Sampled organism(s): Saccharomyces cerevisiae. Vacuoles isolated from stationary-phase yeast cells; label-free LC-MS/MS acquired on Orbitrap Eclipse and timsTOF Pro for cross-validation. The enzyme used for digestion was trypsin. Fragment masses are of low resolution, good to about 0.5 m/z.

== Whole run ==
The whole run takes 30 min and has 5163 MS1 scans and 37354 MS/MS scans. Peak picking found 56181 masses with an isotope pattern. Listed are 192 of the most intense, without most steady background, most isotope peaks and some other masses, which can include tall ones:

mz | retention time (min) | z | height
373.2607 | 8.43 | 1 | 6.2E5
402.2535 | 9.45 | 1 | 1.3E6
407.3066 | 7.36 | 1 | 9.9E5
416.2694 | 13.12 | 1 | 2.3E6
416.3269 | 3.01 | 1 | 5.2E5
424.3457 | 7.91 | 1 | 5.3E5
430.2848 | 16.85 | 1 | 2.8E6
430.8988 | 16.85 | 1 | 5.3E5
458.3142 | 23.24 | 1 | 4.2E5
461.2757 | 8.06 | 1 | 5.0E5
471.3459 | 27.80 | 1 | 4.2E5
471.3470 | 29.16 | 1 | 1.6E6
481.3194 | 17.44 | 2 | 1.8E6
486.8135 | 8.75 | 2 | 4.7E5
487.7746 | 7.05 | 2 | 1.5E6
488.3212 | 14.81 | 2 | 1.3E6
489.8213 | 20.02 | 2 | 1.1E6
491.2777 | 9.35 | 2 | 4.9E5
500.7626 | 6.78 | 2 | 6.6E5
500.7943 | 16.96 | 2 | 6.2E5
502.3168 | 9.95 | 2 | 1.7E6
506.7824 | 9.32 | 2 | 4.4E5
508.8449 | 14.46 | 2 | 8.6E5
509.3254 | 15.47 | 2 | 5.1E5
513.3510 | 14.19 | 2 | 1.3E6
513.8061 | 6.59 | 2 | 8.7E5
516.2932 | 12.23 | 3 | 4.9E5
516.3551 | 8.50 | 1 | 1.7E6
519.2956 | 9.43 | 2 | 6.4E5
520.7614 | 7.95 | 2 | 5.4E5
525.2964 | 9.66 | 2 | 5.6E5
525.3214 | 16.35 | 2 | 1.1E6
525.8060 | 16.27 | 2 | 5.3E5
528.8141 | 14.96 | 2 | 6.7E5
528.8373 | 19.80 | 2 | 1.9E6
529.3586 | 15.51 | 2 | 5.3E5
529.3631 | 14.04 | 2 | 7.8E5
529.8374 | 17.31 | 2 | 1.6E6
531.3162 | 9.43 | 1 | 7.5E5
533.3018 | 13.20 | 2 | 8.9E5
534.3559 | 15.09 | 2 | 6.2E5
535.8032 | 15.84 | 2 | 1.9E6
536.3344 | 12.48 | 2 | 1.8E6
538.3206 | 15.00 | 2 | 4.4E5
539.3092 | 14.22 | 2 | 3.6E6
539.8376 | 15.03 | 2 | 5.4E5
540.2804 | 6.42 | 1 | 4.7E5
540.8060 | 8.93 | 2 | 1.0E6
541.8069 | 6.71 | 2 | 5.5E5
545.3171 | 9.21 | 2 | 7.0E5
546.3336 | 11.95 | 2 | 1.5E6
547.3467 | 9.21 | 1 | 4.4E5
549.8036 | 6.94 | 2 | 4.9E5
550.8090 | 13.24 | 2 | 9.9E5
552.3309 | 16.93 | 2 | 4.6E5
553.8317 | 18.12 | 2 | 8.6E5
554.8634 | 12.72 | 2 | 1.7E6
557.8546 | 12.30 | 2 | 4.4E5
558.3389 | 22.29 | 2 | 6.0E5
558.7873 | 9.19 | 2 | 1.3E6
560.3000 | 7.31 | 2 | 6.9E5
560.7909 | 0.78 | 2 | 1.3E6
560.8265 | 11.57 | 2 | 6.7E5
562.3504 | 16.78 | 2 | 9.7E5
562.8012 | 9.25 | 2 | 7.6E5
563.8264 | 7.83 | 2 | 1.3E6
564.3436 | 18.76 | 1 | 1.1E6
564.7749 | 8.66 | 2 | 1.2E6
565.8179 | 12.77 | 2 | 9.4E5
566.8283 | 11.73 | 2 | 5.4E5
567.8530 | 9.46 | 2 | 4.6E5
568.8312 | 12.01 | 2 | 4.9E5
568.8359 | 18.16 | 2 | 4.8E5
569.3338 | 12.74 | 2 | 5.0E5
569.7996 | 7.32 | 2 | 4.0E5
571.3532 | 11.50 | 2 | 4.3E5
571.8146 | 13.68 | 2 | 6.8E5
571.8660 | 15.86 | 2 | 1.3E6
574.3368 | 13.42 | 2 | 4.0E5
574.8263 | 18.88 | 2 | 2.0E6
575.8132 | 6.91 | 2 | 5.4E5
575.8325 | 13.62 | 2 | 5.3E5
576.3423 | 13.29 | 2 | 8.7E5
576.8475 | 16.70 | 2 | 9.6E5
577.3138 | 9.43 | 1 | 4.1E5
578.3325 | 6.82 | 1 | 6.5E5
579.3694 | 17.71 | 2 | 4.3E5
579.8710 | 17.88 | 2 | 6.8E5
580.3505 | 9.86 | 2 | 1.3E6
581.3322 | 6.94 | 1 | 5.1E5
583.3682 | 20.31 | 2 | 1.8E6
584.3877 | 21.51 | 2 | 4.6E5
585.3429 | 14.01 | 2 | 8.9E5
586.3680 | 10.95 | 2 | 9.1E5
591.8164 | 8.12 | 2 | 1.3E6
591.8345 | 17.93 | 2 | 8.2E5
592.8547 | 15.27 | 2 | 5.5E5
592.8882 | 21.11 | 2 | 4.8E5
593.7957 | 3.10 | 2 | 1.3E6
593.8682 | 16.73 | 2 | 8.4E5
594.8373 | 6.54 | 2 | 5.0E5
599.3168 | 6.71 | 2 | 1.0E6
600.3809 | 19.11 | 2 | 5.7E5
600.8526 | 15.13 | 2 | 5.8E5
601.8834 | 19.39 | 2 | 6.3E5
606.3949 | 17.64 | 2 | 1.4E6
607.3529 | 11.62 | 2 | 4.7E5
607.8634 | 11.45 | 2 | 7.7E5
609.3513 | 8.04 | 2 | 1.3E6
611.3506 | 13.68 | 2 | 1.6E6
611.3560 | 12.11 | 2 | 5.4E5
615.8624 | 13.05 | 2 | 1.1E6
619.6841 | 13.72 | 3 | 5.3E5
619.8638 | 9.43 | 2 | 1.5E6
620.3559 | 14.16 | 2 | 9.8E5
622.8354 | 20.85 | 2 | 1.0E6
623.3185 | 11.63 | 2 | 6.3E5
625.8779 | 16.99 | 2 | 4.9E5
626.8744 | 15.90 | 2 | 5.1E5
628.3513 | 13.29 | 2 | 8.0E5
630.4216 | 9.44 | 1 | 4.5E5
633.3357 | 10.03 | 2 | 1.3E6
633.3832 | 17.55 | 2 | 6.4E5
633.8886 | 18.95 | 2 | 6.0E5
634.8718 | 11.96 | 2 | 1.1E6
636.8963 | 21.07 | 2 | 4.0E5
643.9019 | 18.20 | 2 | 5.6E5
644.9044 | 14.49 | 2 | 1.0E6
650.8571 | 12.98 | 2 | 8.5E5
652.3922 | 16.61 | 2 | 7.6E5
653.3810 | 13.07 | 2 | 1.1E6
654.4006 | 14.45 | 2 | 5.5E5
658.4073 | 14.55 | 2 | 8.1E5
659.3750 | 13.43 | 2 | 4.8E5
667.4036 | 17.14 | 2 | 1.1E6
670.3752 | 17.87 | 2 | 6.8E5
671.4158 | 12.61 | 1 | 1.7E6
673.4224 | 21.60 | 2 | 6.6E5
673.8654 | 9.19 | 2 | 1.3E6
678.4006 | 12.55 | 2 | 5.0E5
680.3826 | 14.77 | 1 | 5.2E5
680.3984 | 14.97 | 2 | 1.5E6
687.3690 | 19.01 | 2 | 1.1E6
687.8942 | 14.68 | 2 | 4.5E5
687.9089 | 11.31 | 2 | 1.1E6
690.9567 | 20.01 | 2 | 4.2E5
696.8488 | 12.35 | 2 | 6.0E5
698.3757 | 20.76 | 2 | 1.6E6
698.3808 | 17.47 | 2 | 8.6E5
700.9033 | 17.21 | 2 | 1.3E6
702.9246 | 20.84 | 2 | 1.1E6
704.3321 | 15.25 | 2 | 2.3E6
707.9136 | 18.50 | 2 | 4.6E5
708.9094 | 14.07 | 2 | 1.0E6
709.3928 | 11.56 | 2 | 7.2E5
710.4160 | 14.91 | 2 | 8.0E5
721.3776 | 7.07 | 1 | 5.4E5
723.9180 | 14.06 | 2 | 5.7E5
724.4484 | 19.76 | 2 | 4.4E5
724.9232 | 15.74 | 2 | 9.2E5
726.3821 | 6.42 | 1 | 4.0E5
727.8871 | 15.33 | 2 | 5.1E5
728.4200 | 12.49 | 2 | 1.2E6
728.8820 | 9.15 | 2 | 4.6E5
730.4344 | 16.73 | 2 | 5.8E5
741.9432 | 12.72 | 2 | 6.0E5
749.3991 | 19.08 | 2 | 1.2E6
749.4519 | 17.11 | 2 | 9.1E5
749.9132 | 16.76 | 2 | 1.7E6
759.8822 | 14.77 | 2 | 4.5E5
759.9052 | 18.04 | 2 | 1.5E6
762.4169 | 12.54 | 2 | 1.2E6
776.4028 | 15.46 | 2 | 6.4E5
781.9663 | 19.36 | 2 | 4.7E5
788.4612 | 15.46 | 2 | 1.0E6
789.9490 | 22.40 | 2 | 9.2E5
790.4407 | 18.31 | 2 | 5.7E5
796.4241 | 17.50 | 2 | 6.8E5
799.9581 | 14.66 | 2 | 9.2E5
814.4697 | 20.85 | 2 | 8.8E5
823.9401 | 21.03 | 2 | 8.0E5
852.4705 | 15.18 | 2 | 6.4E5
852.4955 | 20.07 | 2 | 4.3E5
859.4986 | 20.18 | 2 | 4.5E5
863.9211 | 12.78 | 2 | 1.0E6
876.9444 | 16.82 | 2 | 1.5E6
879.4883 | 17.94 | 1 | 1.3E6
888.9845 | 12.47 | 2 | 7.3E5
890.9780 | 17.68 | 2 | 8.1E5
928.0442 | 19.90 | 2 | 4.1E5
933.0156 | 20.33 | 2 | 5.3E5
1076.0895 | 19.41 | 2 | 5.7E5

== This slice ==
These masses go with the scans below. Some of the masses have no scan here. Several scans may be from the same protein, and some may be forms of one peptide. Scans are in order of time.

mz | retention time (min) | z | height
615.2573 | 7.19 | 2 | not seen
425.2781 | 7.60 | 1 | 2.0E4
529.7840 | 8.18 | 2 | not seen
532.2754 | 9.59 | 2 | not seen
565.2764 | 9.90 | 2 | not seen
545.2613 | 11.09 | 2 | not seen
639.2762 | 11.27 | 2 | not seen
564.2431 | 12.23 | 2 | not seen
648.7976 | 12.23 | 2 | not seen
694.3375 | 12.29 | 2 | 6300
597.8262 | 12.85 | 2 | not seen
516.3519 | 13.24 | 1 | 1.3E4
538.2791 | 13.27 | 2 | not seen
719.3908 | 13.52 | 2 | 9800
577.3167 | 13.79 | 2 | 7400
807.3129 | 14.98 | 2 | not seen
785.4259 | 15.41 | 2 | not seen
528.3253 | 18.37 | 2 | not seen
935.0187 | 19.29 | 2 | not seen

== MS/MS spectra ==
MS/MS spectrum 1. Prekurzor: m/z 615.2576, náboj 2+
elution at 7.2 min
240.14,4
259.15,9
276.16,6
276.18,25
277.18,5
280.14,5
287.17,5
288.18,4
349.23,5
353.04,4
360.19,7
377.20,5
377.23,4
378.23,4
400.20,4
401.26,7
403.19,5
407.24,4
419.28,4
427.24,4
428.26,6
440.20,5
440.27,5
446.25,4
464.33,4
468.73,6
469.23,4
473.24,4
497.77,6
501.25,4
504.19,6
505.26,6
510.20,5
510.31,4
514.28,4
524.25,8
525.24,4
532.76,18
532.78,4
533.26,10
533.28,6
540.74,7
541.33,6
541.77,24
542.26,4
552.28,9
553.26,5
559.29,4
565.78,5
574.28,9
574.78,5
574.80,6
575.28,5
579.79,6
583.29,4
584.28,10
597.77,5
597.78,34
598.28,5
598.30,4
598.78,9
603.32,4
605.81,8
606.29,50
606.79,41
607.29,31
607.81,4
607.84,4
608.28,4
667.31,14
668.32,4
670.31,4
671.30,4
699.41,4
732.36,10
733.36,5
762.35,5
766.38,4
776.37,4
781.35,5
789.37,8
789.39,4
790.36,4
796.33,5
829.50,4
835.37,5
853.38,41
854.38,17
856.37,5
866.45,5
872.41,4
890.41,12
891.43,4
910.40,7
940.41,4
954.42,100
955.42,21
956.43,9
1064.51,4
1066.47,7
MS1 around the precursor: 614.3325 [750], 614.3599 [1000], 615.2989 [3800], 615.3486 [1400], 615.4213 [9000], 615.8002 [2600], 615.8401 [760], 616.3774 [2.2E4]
Interpreted peaks: [(552.28, "y4"), (667.31, "y5"), (796.33, "y6"), (853.38, "y7"), (954.42, "y8"), (541.77, "y9++"), (276.18, "b2"), (377.20, "b3"), (835.37, "y7-H2O"), (259.15, "b2-NH3"), (360.19, "b3-NH3"), (349.23, "a3"), (532.76, "b9++ or y9-H2O++"), (606.29, "parent-H2O++"), (668.32, "y5 isotope"), (854.38, "y7 isotope"), (955.42, "y8 isotope")]
Interpretation: FQTGEDRETM(ox)
Reliability: very high
Alternatives: none in contention
Protein: Elongation factor 3A (YEF3, P16521) (or a close relative)

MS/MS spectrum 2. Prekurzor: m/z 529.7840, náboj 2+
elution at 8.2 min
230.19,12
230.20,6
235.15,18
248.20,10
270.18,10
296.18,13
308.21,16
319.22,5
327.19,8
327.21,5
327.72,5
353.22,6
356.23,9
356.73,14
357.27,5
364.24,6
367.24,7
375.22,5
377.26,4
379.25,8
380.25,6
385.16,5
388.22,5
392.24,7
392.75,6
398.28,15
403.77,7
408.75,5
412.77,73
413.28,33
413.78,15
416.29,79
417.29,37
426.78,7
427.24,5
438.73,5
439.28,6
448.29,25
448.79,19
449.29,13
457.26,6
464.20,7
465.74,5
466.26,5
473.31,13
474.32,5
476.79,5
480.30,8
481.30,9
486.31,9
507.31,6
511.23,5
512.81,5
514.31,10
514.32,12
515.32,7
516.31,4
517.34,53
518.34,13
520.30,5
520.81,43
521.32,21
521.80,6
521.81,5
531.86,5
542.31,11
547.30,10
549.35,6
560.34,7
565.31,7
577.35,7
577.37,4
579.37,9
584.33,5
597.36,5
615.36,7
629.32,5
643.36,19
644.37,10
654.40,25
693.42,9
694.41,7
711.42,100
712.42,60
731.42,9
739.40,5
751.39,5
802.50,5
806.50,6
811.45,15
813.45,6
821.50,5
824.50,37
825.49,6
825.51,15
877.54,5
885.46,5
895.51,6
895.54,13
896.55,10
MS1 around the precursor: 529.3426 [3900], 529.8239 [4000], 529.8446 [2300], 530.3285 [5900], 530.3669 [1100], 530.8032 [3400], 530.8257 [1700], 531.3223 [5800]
Interpreted peaks: [(248.20, "y2"), (319.22, "y3"), (416.29, "y4"), (517.34, "y5"), (654.40, "y6"), (711.42, "y7"), (356.23, "y7++"), (824.50, "y8"), (412.77, "y8++"), (895.54, "y9"), (448.29, "y9++"), (235.15, "b2"), (542.31, "b5"), (643.36, "b6"), (811.45, "b8"), (230.19, "y2-H2O"), (398.28, "y4-H2O"), (693.42, "y7-H2O"), (806.50, "y8-H2O"), (877.54, "y9-H2O"), (377.26, "a4"), (514.32, "a5"), (520.81, "parent-H2O++"), (518.34, "y5 isotope"), (644.37, "b6 isotope"), (712.42, "y7 isotope"), (825.49, "y8 isotope")]
Interpretation: YAIGHTPATK
Reliability: very high
Alternatives: none in contention
Protein: Thioredoxin reductase 1 (TRR1, P29509)

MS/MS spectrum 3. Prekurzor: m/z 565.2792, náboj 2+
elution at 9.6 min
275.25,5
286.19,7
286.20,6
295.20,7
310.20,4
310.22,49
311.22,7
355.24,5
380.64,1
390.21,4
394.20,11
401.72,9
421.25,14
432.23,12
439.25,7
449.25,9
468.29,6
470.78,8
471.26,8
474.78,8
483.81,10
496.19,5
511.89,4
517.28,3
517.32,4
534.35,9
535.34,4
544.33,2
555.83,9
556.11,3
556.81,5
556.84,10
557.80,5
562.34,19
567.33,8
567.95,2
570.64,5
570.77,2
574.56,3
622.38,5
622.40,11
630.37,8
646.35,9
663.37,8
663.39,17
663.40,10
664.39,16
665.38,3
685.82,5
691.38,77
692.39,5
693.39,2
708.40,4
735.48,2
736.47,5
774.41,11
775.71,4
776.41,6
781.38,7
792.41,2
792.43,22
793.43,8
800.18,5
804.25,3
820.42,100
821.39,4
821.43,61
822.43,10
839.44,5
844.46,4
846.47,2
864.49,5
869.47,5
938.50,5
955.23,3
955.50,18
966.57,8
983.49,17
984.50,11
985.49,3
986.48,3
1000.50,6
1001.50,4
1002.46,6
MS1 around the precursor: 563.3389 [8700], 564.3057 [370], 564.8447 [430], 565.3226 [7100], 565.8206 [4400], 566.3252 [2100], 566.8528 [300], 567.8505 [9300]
Interpreted peaks: [(310.22, "y2"), (439.25, "y3"), (844.46, "y6"), (286.19, "b2"), (449.25, "b3"), (562.34, "b4"), (691.38, "b5"), (820.42, "b6"), (983.49, "b7"), (432.23, "b3-NH3"), (544.33, "b4-H2O"), (534.35, "a4"), (792.43, "a6"), (421.25, "a3 or y3-H2O"), (663.37, "y5-H2O or a5"), (955.50, "y7-H2O or a7"), (692.39, "b5 isotope"), (821.39, "b6 isotope"), (984.50, "b7 isotope")]
Interpretation: REYLEEYK
Reliability: very high
Alternatives: none in contention
Protein: Large ribosomal subunit protein uL10 (RPP0, P05317)

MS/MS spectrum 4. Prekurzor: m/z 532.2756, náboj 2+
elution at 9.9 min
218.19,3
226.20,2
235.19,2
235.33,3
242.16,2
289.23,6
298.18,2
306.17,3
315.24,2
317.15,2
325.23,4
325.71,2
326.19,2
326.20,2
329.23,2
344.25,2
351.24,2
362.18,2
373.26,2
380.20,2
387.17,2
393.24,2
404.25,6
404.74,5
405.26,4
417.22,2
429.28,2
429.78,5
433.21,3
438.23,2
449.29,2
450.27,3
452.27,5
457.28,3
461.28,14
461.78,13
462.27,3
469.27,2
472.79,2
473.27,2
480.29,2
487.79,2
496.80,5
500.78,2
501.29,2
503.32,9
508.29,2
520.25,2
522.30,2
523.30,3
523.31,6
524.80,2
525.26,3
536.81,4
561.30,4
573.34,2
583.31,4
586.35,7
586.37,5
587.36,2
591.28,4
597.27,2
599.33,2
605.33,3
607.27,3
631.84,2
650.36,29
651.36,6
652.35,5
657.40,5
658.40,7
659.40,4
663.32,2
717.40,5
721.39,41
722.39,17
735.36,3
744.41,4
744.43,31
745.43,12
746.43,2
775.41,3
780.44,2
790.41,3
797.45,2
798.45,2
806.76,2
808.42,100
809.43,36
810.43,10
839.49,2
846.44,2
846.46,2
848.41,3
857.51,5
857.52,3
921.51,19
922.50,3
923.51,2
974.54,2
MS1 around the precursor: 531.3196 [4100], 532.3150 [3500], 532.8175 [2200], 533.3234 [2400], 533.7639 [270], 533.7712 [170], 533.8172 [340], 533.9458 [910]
Interpreted peaks: [(218.19, "y2"), (289.23, "y3"), (404.25, "y4"), (503.32, "y5"), (650.36, "y6"), (721.39, "y7"), (808.42, "y8"), (921.51, "y9"), (461.28, "y9++"), (561.30, "b6"), (775.41, "b8"), (846.44, "b9"), (790.41, "y8-H2O"), (974.54, "y10-H2O"), (325.23, "b4-H2O"), (315.24, "a4"), (651.36, "y6 isotope"), (722.39, "y7 isotope"), (809.43, "y8 isotope"), (922.50, "y9 isotope")]
Interpretation: AAISAM(ox)VDAAK
Reliability: very high
Alternatives: none in contention
Protein: Elongation factor 3A (YEF3, P16521)

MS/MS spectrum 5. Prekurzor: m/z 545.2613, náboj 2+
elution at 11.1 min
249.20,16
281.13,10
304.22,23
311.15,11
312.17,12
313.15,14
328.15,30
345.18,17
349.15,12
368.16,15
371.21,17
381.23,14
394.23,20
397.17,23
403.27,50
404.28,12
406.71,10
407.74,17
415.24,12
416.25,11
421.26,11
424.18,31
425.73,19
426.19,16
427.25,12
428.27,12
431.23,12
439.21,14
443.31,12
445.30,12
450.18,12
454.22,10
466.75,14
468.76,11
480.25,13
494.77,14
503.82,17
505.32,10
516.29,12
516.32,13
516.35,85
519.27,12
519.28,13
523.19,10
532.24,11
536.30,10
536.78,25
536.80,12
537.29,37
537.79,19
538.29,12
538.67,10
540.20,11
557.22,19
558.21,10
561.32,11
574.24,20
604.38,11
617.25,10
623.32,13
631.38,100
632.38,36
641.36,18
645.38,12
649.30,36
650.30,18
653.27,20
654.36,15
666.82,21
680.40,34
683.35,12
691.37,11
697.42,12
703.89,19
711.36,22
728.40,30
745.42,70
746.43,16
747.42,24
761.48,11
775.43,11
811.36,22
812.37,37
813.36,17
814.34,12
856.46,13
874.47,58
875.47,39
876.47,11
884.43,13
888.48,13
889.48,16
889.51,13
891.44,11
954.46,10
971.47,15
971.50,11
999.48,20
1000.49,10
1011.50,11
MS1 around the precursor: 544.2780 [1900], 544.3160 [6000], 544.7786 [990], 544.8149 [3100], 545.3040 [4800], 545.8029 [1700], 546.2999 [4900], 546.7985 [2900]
Interpreted peaks: [(403.27, "y3"), (516.35, "y4"), (631.38, "y5"), (745.42, "y6"), (874.47, "y7"), (345.18, "b3"), (574.24, "b5"), (728.40, "y6-NH3"), (856.46, "y7-H2O"), (971.50, "y8-NH3"), (328.15, "b3-NH3"), (557.22, "b5-NH3"), (536.30, "parent-H2O++"), (404.28, "y3 isotope"), (632.38, "y5 isotope"), (746.43, "y6 isotope"), (875.47, "y7 isotope")]
Interpretation: TNENDILDR
Reliability: very high
Alternatives: none in contention
Protein: Threonine synthase (THR4, P16120)

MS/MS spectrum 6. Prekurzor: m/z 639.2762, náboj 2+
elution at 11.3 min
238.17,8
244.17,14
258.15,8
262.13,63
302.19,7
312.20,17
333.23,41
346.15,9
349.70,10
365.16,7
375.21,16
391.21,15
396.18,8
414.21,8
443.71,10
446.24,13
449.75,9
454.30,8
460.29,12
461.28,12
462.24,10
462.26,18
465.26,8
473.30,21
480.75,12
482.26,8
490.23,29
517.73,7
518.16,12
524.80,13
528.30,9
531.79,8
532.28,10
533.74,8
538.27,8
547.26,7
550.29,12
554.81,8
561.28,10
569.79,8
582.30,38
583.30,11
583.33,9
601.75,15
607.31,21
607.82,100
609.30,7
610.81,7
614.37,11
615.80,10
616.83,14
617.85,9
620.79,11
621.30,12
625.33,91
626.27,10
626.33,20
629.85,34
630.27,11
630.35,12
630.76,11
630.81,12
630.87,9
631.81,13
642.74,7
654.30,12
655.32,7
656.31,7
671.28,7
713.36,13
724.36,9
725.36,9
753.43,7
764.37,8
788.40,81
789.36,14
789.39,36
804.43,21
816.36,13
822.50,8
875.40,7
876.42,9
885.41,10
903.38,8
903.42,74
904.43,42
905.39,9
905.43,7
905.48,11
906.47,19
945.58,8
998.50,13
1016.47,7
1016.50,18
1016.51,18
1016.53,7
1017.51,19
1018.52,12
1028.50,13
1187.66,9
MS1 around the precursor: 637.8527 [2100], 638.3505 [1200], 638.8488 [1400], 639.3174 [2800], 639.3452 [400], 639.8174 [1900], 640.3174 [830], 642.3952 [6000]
Interpreted peaks: [(333.23, "y3"), (462.26, "y4"), (625.33, "y5"), (788.40, "y6"), (903.42, "y7"), (1016.50, "y8"), (582.30, "y9++"), (610.81, "y10++"), (262.13, "b3"), (375.21, "b4"), (490.23, "b5"), (816.36, "b7"), (945.58, "b8"), (258.15, "y2-H2O"), (607.31, "y5-H2O"), (885.41, "y7-H2O"), (998.50, "y8-H2O"), (244.17, "b3-H2O"), (629.85, "parent-H2O++"), (626.27, "y5 isotope"), (789.36, "y6 isotope"), (904.43, "y7 isotope")]
Interpretation: GGM(ox)LDYYEGTR
Reliability: very high
Alternatives: none in contention
Protein: Mannan endo-1,6-alpha-mannosidase DFG5 (DFG5, Q05031)

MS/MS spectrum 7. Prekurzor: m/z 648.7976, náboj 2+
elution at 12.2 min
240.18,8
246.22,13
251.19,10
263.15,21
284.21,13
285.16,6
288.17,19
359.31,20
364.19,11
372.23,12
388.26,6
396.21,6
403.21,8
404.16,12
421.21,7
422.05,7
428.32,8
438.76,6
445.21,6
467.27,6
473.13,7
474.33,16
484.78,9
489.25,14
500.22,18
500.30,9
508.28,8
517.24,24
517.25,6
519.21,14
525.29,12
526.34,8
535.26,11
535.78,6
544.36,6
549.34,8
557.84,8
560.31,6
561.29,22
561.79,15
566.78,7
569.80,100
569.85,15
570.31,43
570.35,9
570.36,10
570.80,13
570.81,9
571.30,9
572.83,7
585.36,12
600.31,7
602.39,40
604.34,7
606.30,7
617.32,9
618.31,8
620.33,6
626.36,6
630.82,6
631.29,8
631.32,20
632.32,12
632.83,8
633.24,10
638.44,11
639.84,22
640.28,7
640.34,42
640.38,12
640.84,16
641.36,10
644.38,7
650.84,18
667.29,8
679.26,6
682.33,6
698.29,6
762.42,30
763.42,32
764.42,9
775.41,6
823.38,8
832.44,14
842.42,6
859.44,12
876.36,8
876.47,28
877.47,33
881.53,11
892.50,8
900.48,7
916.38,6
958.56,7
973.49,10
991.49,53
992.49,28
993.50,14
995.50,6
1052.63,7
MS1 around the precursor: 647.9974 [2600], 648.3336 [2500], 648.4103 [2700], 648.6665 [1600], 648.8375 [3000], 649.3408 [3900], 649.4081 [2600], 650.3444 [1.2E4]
Interpreted peaks: [(246.22, "y2"), (359.31, "y3"), (474.33, "y4"), (602.39, "y5"), (762.42, "y6"), (876.47, "y7"), (438.76, "y7++"), (991.49, "y8"), (569.80, "y9++"), (620.33, "y10++"), (421.21, "b4"), (535.26, "b5"), (823.38, "b7"), (585.36, "y5-NH3"), (859.44, "y7-NH3"), (973.49, "y8-H2O"), (288.17, "b3-H2O"), (403.21, "b4-H2O"), (517.24, "b5-H2O"), (667.29, "a6"), (639.84, "parent-H2O++"), (992.49, "y8 isotope")]
Interpretation: GTFDNC(cam)QDIVK
Reliability: very high
Alternatives: none in contention
Protein: Threonine synthase (THR4, P16120)

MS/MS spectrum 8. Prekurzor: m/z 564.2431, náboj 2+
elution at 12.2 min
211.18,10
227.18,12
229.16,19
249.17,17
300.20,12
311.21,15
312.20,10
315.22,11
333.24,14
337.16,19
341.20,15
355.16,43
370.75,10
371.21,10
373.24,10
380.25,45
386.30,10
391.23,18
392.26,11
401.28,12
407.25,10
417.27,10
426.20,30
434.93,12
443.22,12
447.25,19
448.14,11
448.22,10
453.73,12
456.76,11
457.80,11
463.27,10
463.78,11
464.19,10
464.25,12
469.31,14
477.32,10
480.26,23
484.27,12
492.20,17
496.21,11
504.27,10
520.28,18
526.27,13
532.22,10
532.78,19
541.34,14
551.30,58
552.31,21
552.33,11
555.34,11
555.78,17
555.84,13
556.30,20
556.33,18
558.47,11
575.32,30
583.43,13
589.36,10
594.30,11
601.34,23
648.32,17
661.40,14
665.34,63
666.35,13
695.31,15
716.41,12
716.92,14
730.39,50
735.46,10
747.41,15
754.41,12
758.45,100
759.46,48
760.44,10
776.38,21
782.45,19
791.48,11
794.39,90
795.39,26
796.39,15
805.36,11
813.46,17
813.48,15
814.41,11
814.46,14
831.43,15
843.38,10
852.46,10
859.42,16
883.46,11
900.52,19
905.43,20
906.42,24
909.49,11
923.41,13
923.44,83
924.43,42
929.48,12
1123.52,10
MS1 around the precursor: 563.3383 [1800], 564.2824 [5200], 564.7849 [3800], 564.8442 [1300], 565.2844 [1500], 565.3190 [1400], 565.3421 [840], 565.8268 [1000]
Interpreted peaks: [(333.24, "y3"), (480.26, "y4"), (666.35, "y6"), (794.39, "y7"), (923.44, "b7"), (315.22, "y3-H2O"), (463.27, "y4-NH3"), (776.38, "y7-H2O"), (905.43, "b7-H2O"), (906.42, "b7-NH3"), (648.32, "b5 or y6-H2O"), (555.34, "parent-H2O++"), (924.43, "b7 isotope")]
Interpretation: WM(ox)QADFKEG
Reliability: very high
Alternatives: none in contention
Protein: Chromatin modification-related protein EAF1 (EAF1, Q06337)

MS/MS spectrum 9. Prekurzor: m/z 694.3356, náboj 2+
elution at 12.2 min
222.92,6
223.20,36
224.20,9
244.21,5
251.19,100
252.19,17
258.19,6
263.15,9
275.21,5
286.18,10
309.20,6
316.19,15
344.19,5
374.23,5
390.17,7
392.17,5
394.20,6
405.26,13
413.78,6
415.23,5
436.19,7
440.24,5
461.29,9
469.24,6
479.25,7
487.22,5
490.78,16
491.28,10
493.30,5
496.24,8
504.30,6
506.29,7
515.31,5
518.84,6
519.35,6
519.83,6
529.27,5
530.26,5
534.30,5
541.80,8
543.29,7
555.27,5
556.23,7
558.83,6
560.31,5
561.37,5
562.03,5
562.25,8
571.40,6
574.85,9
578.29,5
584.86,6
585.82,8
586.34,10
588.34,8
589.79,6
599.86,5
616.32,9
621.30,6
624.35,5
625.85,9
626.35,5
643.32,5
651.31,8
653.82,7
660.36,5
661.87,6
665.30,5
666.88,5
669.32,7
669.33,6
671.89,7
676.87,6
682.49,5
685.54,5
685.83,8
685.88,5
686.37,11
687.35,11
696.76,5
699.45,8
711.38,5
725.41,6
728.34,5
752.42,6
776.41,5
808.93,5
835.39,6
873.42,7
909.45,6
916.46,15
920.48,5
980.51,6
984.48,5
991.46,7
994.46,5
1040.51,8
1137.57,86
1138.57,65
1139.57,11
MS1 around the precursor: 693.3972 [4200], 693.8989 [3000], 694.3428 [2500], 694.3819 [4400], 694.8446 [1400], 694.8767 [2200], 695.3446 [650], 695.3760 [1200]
Interpreted peaks: [(275.21, "y2"), (461.29, "y3"), (624.35, "y4"), (725.41, "y5"), (1040.51, "y8"), (1137.57, "y9"), (625.85, "y10++"), (251.19, "b2"), (405.26, "b4"), (534.30, "b5"), (258.19, "y2-NH3"), (909.45, "b8-H2O"), (223.20, "a2"), (1138.57, "y9 isotope")]
Interpretation: HLPGEETYWQK
Reliability: very high
Alternatives: none in contention
Protein: Thioredoxin reductase 1 (TRR1, P29509)

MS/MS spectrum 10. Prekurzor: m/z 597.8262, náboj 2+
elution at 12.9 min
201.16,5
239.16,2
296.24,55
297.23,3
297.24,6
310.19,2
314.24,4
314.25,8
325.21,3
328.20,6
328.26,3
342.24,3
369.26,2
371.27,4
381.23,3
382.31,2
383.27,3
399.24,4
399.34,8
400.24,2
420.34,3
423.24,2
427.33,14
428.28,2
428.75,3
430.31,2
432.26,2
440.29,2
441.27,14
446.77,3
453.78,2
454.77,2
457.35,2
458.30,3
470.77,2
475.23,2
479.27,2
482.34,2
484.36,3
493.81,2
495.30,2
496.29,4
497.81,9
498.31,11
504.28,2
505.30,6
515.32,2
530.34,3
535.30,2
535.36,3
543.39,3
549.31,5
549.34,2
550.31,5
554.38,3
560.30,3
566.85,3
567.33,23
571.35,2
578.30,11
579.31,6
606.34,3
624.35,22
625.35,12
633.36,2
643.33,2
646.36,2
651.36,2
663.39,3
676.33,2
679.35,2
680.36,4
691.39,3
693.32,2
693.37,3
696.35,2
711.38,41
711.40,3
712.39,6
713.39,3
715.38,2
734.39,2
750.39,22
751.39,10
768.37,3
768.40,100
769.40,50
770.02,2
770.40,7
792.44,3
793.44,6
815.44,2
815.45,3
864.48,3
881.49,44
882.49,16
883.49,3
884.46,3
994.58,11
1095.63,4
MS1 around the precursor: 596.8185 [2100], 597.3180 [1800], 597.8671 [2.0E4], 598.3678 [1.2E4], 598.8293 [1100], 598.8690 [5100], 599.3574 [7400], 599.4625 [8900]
Interpreted peaks: [(328.20, "y3"), (399.24, "y4"), (567.33, "y6"), (624.35, "y7"), (711.38, "y8"), (768.40, "y9"), (881.49, "y10"), (441.27, "y10++"), (994.58, "y11"), (497.81, "y11++"), (1095.63, "y12"), (201.16, "b2"), (314.25, "b3"), (427.33, "b4"), (484.36, "b5"), (571.35, "b6"), (310.19, "y3-H2O"), (381.23, "y4-H2O"), (549.31, "y6-H2O"), (606.34, "y7-H2O"), (693.37, "y8-H2O"), (750.39, "y9-H2O"), (296.24, "b3-H2O"), (428.28, "b4 isotope"), (625.35, "y7 isotope"), (751.39, "y9-H2O isotope"), (769.40, "y9 isotope"), (882.49, "y10 isotope")]
Interpretation: VTIIGSGPAAHTA
Reliability: very high
Alternatives: none in contention
Protein: Thioredoxin reductase 1 (TRR1, P29509) (or a close relative)

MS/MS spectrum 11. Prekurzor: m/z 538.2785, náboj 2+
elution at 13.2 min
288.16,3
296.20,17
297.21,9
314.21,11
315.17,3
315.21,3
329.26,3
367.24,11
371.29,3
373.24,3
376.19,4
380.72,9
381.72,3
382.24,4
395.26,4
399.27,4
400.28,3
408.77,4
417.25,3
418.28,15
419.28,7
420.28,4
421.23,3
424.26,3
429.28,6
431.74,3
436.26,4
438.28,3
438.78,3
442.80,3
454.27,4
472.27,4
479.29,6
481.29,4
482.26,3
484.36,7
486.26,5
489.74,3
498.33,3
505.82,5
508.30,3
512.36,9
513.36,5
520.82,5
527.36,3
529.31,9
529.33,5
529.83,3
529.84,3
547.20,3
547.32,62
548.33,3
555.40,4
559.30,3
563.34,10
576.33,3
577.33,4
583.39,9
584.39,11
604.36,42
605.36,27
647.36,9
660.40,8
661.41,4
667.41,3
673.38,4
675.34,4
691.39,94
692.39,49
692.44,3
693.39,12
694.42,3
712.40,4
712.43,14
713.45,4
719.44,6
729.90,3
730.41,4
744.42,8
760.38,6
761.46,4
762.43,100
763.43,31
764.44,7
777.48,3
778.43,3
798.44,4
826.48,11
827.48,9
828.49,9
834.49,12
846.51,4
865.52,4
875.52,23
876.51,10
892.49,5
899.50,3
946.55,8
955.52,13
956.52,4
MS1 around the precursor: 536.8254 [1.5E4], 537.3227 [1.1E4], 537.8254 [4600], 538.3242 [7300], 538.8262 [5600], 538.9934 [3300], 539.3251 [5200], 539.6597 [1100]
Interpreted peaks: [(419.28, "y3"), (547.32, "y4"), (604.36, "y5"), (691.39, "y6"), (762.43, "y7"), (875.52, "y8"), (946.55, "y9"), (314.21, "b3"), (472.27, "b5"), (673.38, "y6-H2O"), (744.42, "y7-H2O"), (296.20, "b3-H2O"), (367.24, "b4-H2O"), (454.27, "b5-H2O"), (548.33, "y4 isotope"), (692.39, "y6 isotope"), (763.43, "y7 isotope"), (876.51, "y8 isotope")]
Interpretation: EALASGQFRP
Reliability: very high
Alternatives: none in contention
Protein: Elongation factor 3A (YEF3, P16521)

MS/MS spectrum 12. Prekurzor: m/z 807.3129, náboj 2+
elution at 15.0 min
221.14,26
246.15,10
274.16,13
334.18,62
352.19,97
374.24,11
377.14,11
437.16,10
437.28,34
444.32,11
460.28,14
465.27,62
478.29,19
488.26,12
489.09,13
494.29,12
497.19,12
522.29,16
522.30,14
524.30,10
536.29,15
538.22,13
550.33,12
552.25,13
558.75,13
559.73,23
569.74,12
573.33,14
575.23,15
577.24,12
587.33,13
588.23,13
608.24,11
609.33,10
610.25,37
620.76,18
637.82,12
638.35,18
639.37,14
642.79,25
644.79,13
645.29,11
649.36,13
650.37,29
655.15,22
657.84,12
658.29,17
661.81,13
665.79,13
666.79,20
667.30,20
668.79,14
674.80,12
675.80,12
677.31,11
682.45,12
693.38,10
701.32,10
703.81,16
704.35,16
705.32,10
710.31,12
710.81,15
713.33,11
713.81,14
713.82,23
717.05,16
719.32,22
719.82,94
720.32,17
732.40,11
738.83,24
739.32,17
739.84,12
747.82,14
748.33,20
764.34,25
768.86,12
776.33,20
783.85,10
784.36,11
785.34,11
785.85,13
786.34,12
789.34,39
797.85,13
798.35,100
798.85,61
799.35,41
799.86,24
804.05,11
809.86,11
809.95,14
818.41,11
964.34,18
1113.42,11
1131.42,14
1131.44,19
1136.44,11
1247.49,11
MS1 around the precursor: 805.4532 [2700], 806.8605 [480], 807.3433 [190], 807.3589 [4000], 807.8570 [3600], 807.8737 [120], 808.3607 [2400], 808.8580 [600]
Interpreted peaks: -
Interpretation: unidentified

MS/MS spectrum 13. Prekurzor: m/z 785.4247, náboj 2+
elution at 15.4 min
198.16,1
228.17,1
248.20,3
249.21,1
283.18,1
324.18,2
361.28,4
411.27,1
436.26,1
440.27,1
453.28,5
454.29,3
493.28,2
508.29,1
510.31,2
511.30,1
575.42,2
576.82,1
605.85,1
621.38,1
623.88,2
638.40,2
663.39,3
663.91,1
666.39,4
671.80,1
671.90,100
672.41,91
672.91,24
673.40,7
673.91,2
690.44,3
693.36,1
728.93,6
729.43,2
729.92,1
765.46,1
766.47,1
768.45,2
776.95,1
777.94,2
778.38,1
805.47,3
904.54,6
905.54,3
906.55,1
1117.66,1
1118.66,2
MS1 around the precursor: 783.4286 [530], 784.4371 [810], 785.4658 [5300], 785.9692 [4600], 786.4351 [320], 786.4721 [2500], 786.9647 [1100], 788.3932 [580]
Interpreted peaks: [(248.20, "y2"), (361.28, "y3"), (575.42, "y5"), (690.44, "y6"), (805.47, "y7"), (904.54, "y8"), (671.90, "y13++"), (728.93, "y14++"), (453.28, "b4"), (510.31, "b5"), (666.39, "b7"), (493.28, "b5-NH3"), (638.40, "a7"), (511.30, "b5 isotope"), (905.54, "y8 isotope")]
Interpretation: LNPQGGVVDDTIITK
Reliability: very high
Alternatives: none in contention
Protein: Aminomethyltransferase, mitochondrial (GCV1, P48015)

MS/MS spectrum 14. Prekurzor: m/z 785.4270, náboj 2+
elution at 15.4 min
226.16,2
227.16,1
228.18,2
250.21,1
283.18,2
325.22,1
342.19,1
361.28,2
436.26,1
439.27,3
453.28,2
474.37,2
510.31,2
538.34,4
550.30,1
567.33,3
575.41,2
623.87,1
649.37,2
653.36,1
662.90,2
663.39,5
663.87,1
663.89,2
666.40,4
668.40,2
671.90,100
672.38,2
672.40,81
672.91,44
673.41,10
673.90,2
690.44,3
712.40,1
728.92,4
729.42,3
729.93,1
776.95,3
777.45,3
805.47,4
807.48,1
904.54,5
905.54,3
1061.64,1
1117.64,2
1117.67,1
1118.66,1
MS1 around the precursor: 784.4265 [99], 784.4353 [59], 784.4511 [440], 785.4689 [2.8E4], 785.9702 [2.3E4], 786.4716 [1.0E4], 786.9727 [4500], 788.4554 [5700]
Same precursor as scan 13 and at about the same time. Shared peaks include scan 13's b7, y3, y5, y6, y7, y8, y13++ and y14++.
Interpreted peaks: [(361.28, "y3"), (474.37, "y4"), (575.41, "y5"), (690.44, "y6"), (805.47, "y7"), (904.54, "y8"), (1117.64, "y11"), (671.90, "y13++"), (728.92, "y14++"), (228.18, "b2"), (453.28, "b4"), (510.31, "b5"), (567.33, "b6"), (666.40, "b7"), (905.54, "y8 isotope")]
Interpretation: LNPQGGVVDDTIITK
Reliability: very high
Alternatives: none in contention
Protein: Aminomethyltransferase, mitochondrial (GCV1, P48015)

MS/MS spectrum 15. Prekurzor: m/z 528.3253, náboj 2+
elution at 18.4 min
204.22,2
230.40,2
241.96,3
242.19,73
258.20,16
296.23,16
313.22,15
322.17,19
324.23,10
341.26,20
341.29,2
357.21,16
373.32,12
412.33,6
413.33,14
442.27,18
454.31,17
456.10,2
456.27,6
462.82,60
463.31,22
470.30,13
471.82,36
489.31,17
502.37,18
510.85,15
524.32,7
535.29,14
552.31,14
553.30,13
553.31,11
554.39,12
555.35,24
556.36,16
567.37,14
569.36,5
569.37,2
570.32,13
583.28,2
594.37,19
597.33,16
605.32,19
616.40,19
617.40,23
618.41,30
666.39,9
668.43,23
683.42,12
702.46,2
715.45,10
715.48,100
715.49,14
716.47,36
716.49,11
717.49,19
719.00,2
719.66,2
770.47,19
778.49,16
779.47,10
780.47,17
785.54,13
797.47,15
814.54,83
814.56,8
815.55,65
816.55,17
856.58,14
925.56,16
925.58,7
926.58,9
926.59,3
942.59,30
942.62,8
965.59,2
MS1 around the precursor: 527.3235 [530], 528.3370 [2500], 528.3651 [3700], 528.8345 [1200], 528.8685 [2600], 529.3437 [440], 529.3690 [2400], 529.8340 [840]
Interpreted peaks: [(373.32, "y3"), (502.37, "y4"), (616.40, "y5"), (715.48, "y6"), (814.54, "y7"), (942.59, "y8"), (471.82, "y8++"), (242.19, "b2"), (341.26, "b3"), (683.42, "b6"), (797.47, "y7-NH3"), (925.56, "y8-NH3"), (462.82, "y8-H2O++"), (324.23, "b3-NH3"), (666.39, "b6-NH3"), (778.49, "b7-H2O"), (313.22, "a3"), (412.33, "a4")]
Interpretation: LQVVNELLK
Reliability: very high
Alternatives: none in contention
Protein: Elongation factor 3A (YEF3, P16521)

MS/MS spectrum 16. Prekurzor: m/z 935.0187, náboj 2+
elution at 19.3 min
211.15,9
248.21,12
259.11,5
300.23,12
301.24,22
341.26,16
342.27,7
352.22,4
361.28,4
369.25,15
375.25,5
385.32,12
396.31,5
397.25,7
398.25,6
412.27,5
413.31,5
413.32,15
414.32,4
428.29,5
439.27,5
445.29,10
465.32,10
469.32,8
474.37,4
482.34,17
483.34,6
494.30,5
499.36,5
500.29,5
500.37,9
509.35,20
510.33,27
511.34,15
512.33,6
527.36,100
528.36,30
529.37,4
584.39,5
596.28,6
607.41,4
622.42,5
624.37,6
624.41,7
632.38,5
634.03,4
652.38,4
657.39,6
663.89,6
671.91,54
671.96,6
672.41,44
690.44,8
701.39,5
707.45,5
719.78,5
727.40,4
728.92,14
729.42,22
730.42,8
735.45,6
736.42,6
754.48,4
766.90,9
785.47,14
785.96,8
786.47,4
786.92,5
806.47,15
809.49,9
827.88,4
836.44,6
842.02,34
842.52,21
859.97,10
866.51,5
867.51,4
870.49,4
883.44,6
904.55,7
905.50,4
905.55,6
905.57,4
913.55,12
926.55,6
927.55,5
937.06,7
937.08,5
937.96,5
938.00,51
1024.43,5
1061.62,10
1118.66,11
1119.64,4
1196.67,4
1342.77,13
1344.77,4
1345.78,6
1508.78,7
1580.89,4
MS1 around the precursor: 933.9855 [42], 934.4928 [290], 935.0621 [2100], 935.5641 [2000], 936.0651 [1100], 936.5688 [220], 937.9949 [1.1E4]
Relative to scan 14, the neutral mass is about 299.18 Da heavier. Recurring here: that scan's y3, y4, y6, y8, y13++ and y14++. Moved by the same mass: that scan's b2 to 527.36 (b5 here), b5 to 809.49 (b8 here), b6 to 866.51 (b9 here).
Interpreted peaks: [(248.21, "y2"), (361.28, "y3"), (474.37, "y4"), (690.44, "y6"), (904.55, "y8"), (1342.77, "y13"), (671.91, "y13++"), (728.92, "y14++"), (785.47, "y15++"), (842.02, "y16++"), (300.23, "b3"), (413.32, "b4"), (527.36, "b5"), (624.41, "b6"), (809.49, "b8"), (866.51, "b9"), (1508.78, "b15"), (509.35, "b5-H2O"), (510.33, "b5-NH3"), (607.41, "b6-NH3"), (735.45, "b7-NH3"), (385.32, "a4"), (499.36, "a5"), (414.32, "b4 isotope"), (528.36, "b5 isotope"), (905.50, "y8 isotope")]
Interpretation: SVLLNPQGGVVDDTIITK
Reliability: very high
Alternatives: none in contention
Protein: Aminomethyltransferase, mitochondrial (GCV1, P48015)

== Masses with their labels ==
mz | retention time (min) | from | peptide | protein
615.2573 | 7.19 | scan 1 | FQTGEDRETM(ox) | YEF3 (or a close relative)
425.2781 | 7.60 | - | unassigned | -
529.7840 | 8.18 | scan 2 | YAIGHTPATK | TRR1
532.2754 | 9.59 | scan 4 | AAISAM(ox)VDAAK | YEF3
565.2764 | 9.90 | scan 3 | REYLEEYK | RPP0
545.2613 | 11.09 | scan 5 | TNENDILDR | THR4
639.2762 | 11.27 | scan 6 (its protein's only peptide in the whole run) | GGM(ox)LDYYEGTR | DFG5 (rests on one peptide)
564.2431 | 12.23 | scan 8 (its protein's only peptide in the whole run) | WM(ox)QADFKEG | EAF1 (rests on one peptide)
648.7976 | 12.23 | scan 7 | GTFDNC(cam)QDIVK | THR4
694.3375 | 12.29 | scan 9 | HLPGEETYWQK | TRR1
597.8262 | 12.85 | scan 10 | VTIIGSGPAAHTA | TRR1 (or a close relative)
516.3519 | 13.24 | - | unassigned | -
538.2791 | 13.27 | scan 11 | EALASGQFRP | YEF3
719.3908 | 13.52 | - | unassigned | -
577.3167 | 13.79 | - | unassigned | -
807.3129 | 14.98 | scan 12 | unassigned | -
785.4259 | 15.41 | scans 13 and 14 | LNPQGGVVDDTIITK | GCV1
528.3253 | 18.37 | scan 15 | LQVVNELLK | YEF3
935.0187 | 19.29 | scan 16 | SVLLNPQGGVVDDTIITK | GCV1

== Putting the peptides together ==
- Scans 1, 4, 11 and 15: 4 peptides of Elongation factor 3A (YEF3, P16521). These scans cover residues 151-161, 342-350, 760-769 and 860-869 of its 1044 residues. 1 of the peptides could also come from a close relative.
- Scans 2, 9 and 10: 3 peptides of Thioredoxin reductase 1 (TRR1, P29509). These scans cover residues 6-18, 127-137 and 246-255 of its 319 residues. 1 of the peptides could also come from a close relative.
- Scans 5 and 7: 2 peptides of Threonine synthase (THR4, P16120). These scans cover residues 212-222 and 302-310 of its 514 residues.
- Scans 13, 14 and 16: 2 peptides of Aminomethyltransferase, mitochondrial (GCV1, P48015). These scans cover residues 101-118 of its 400 residues.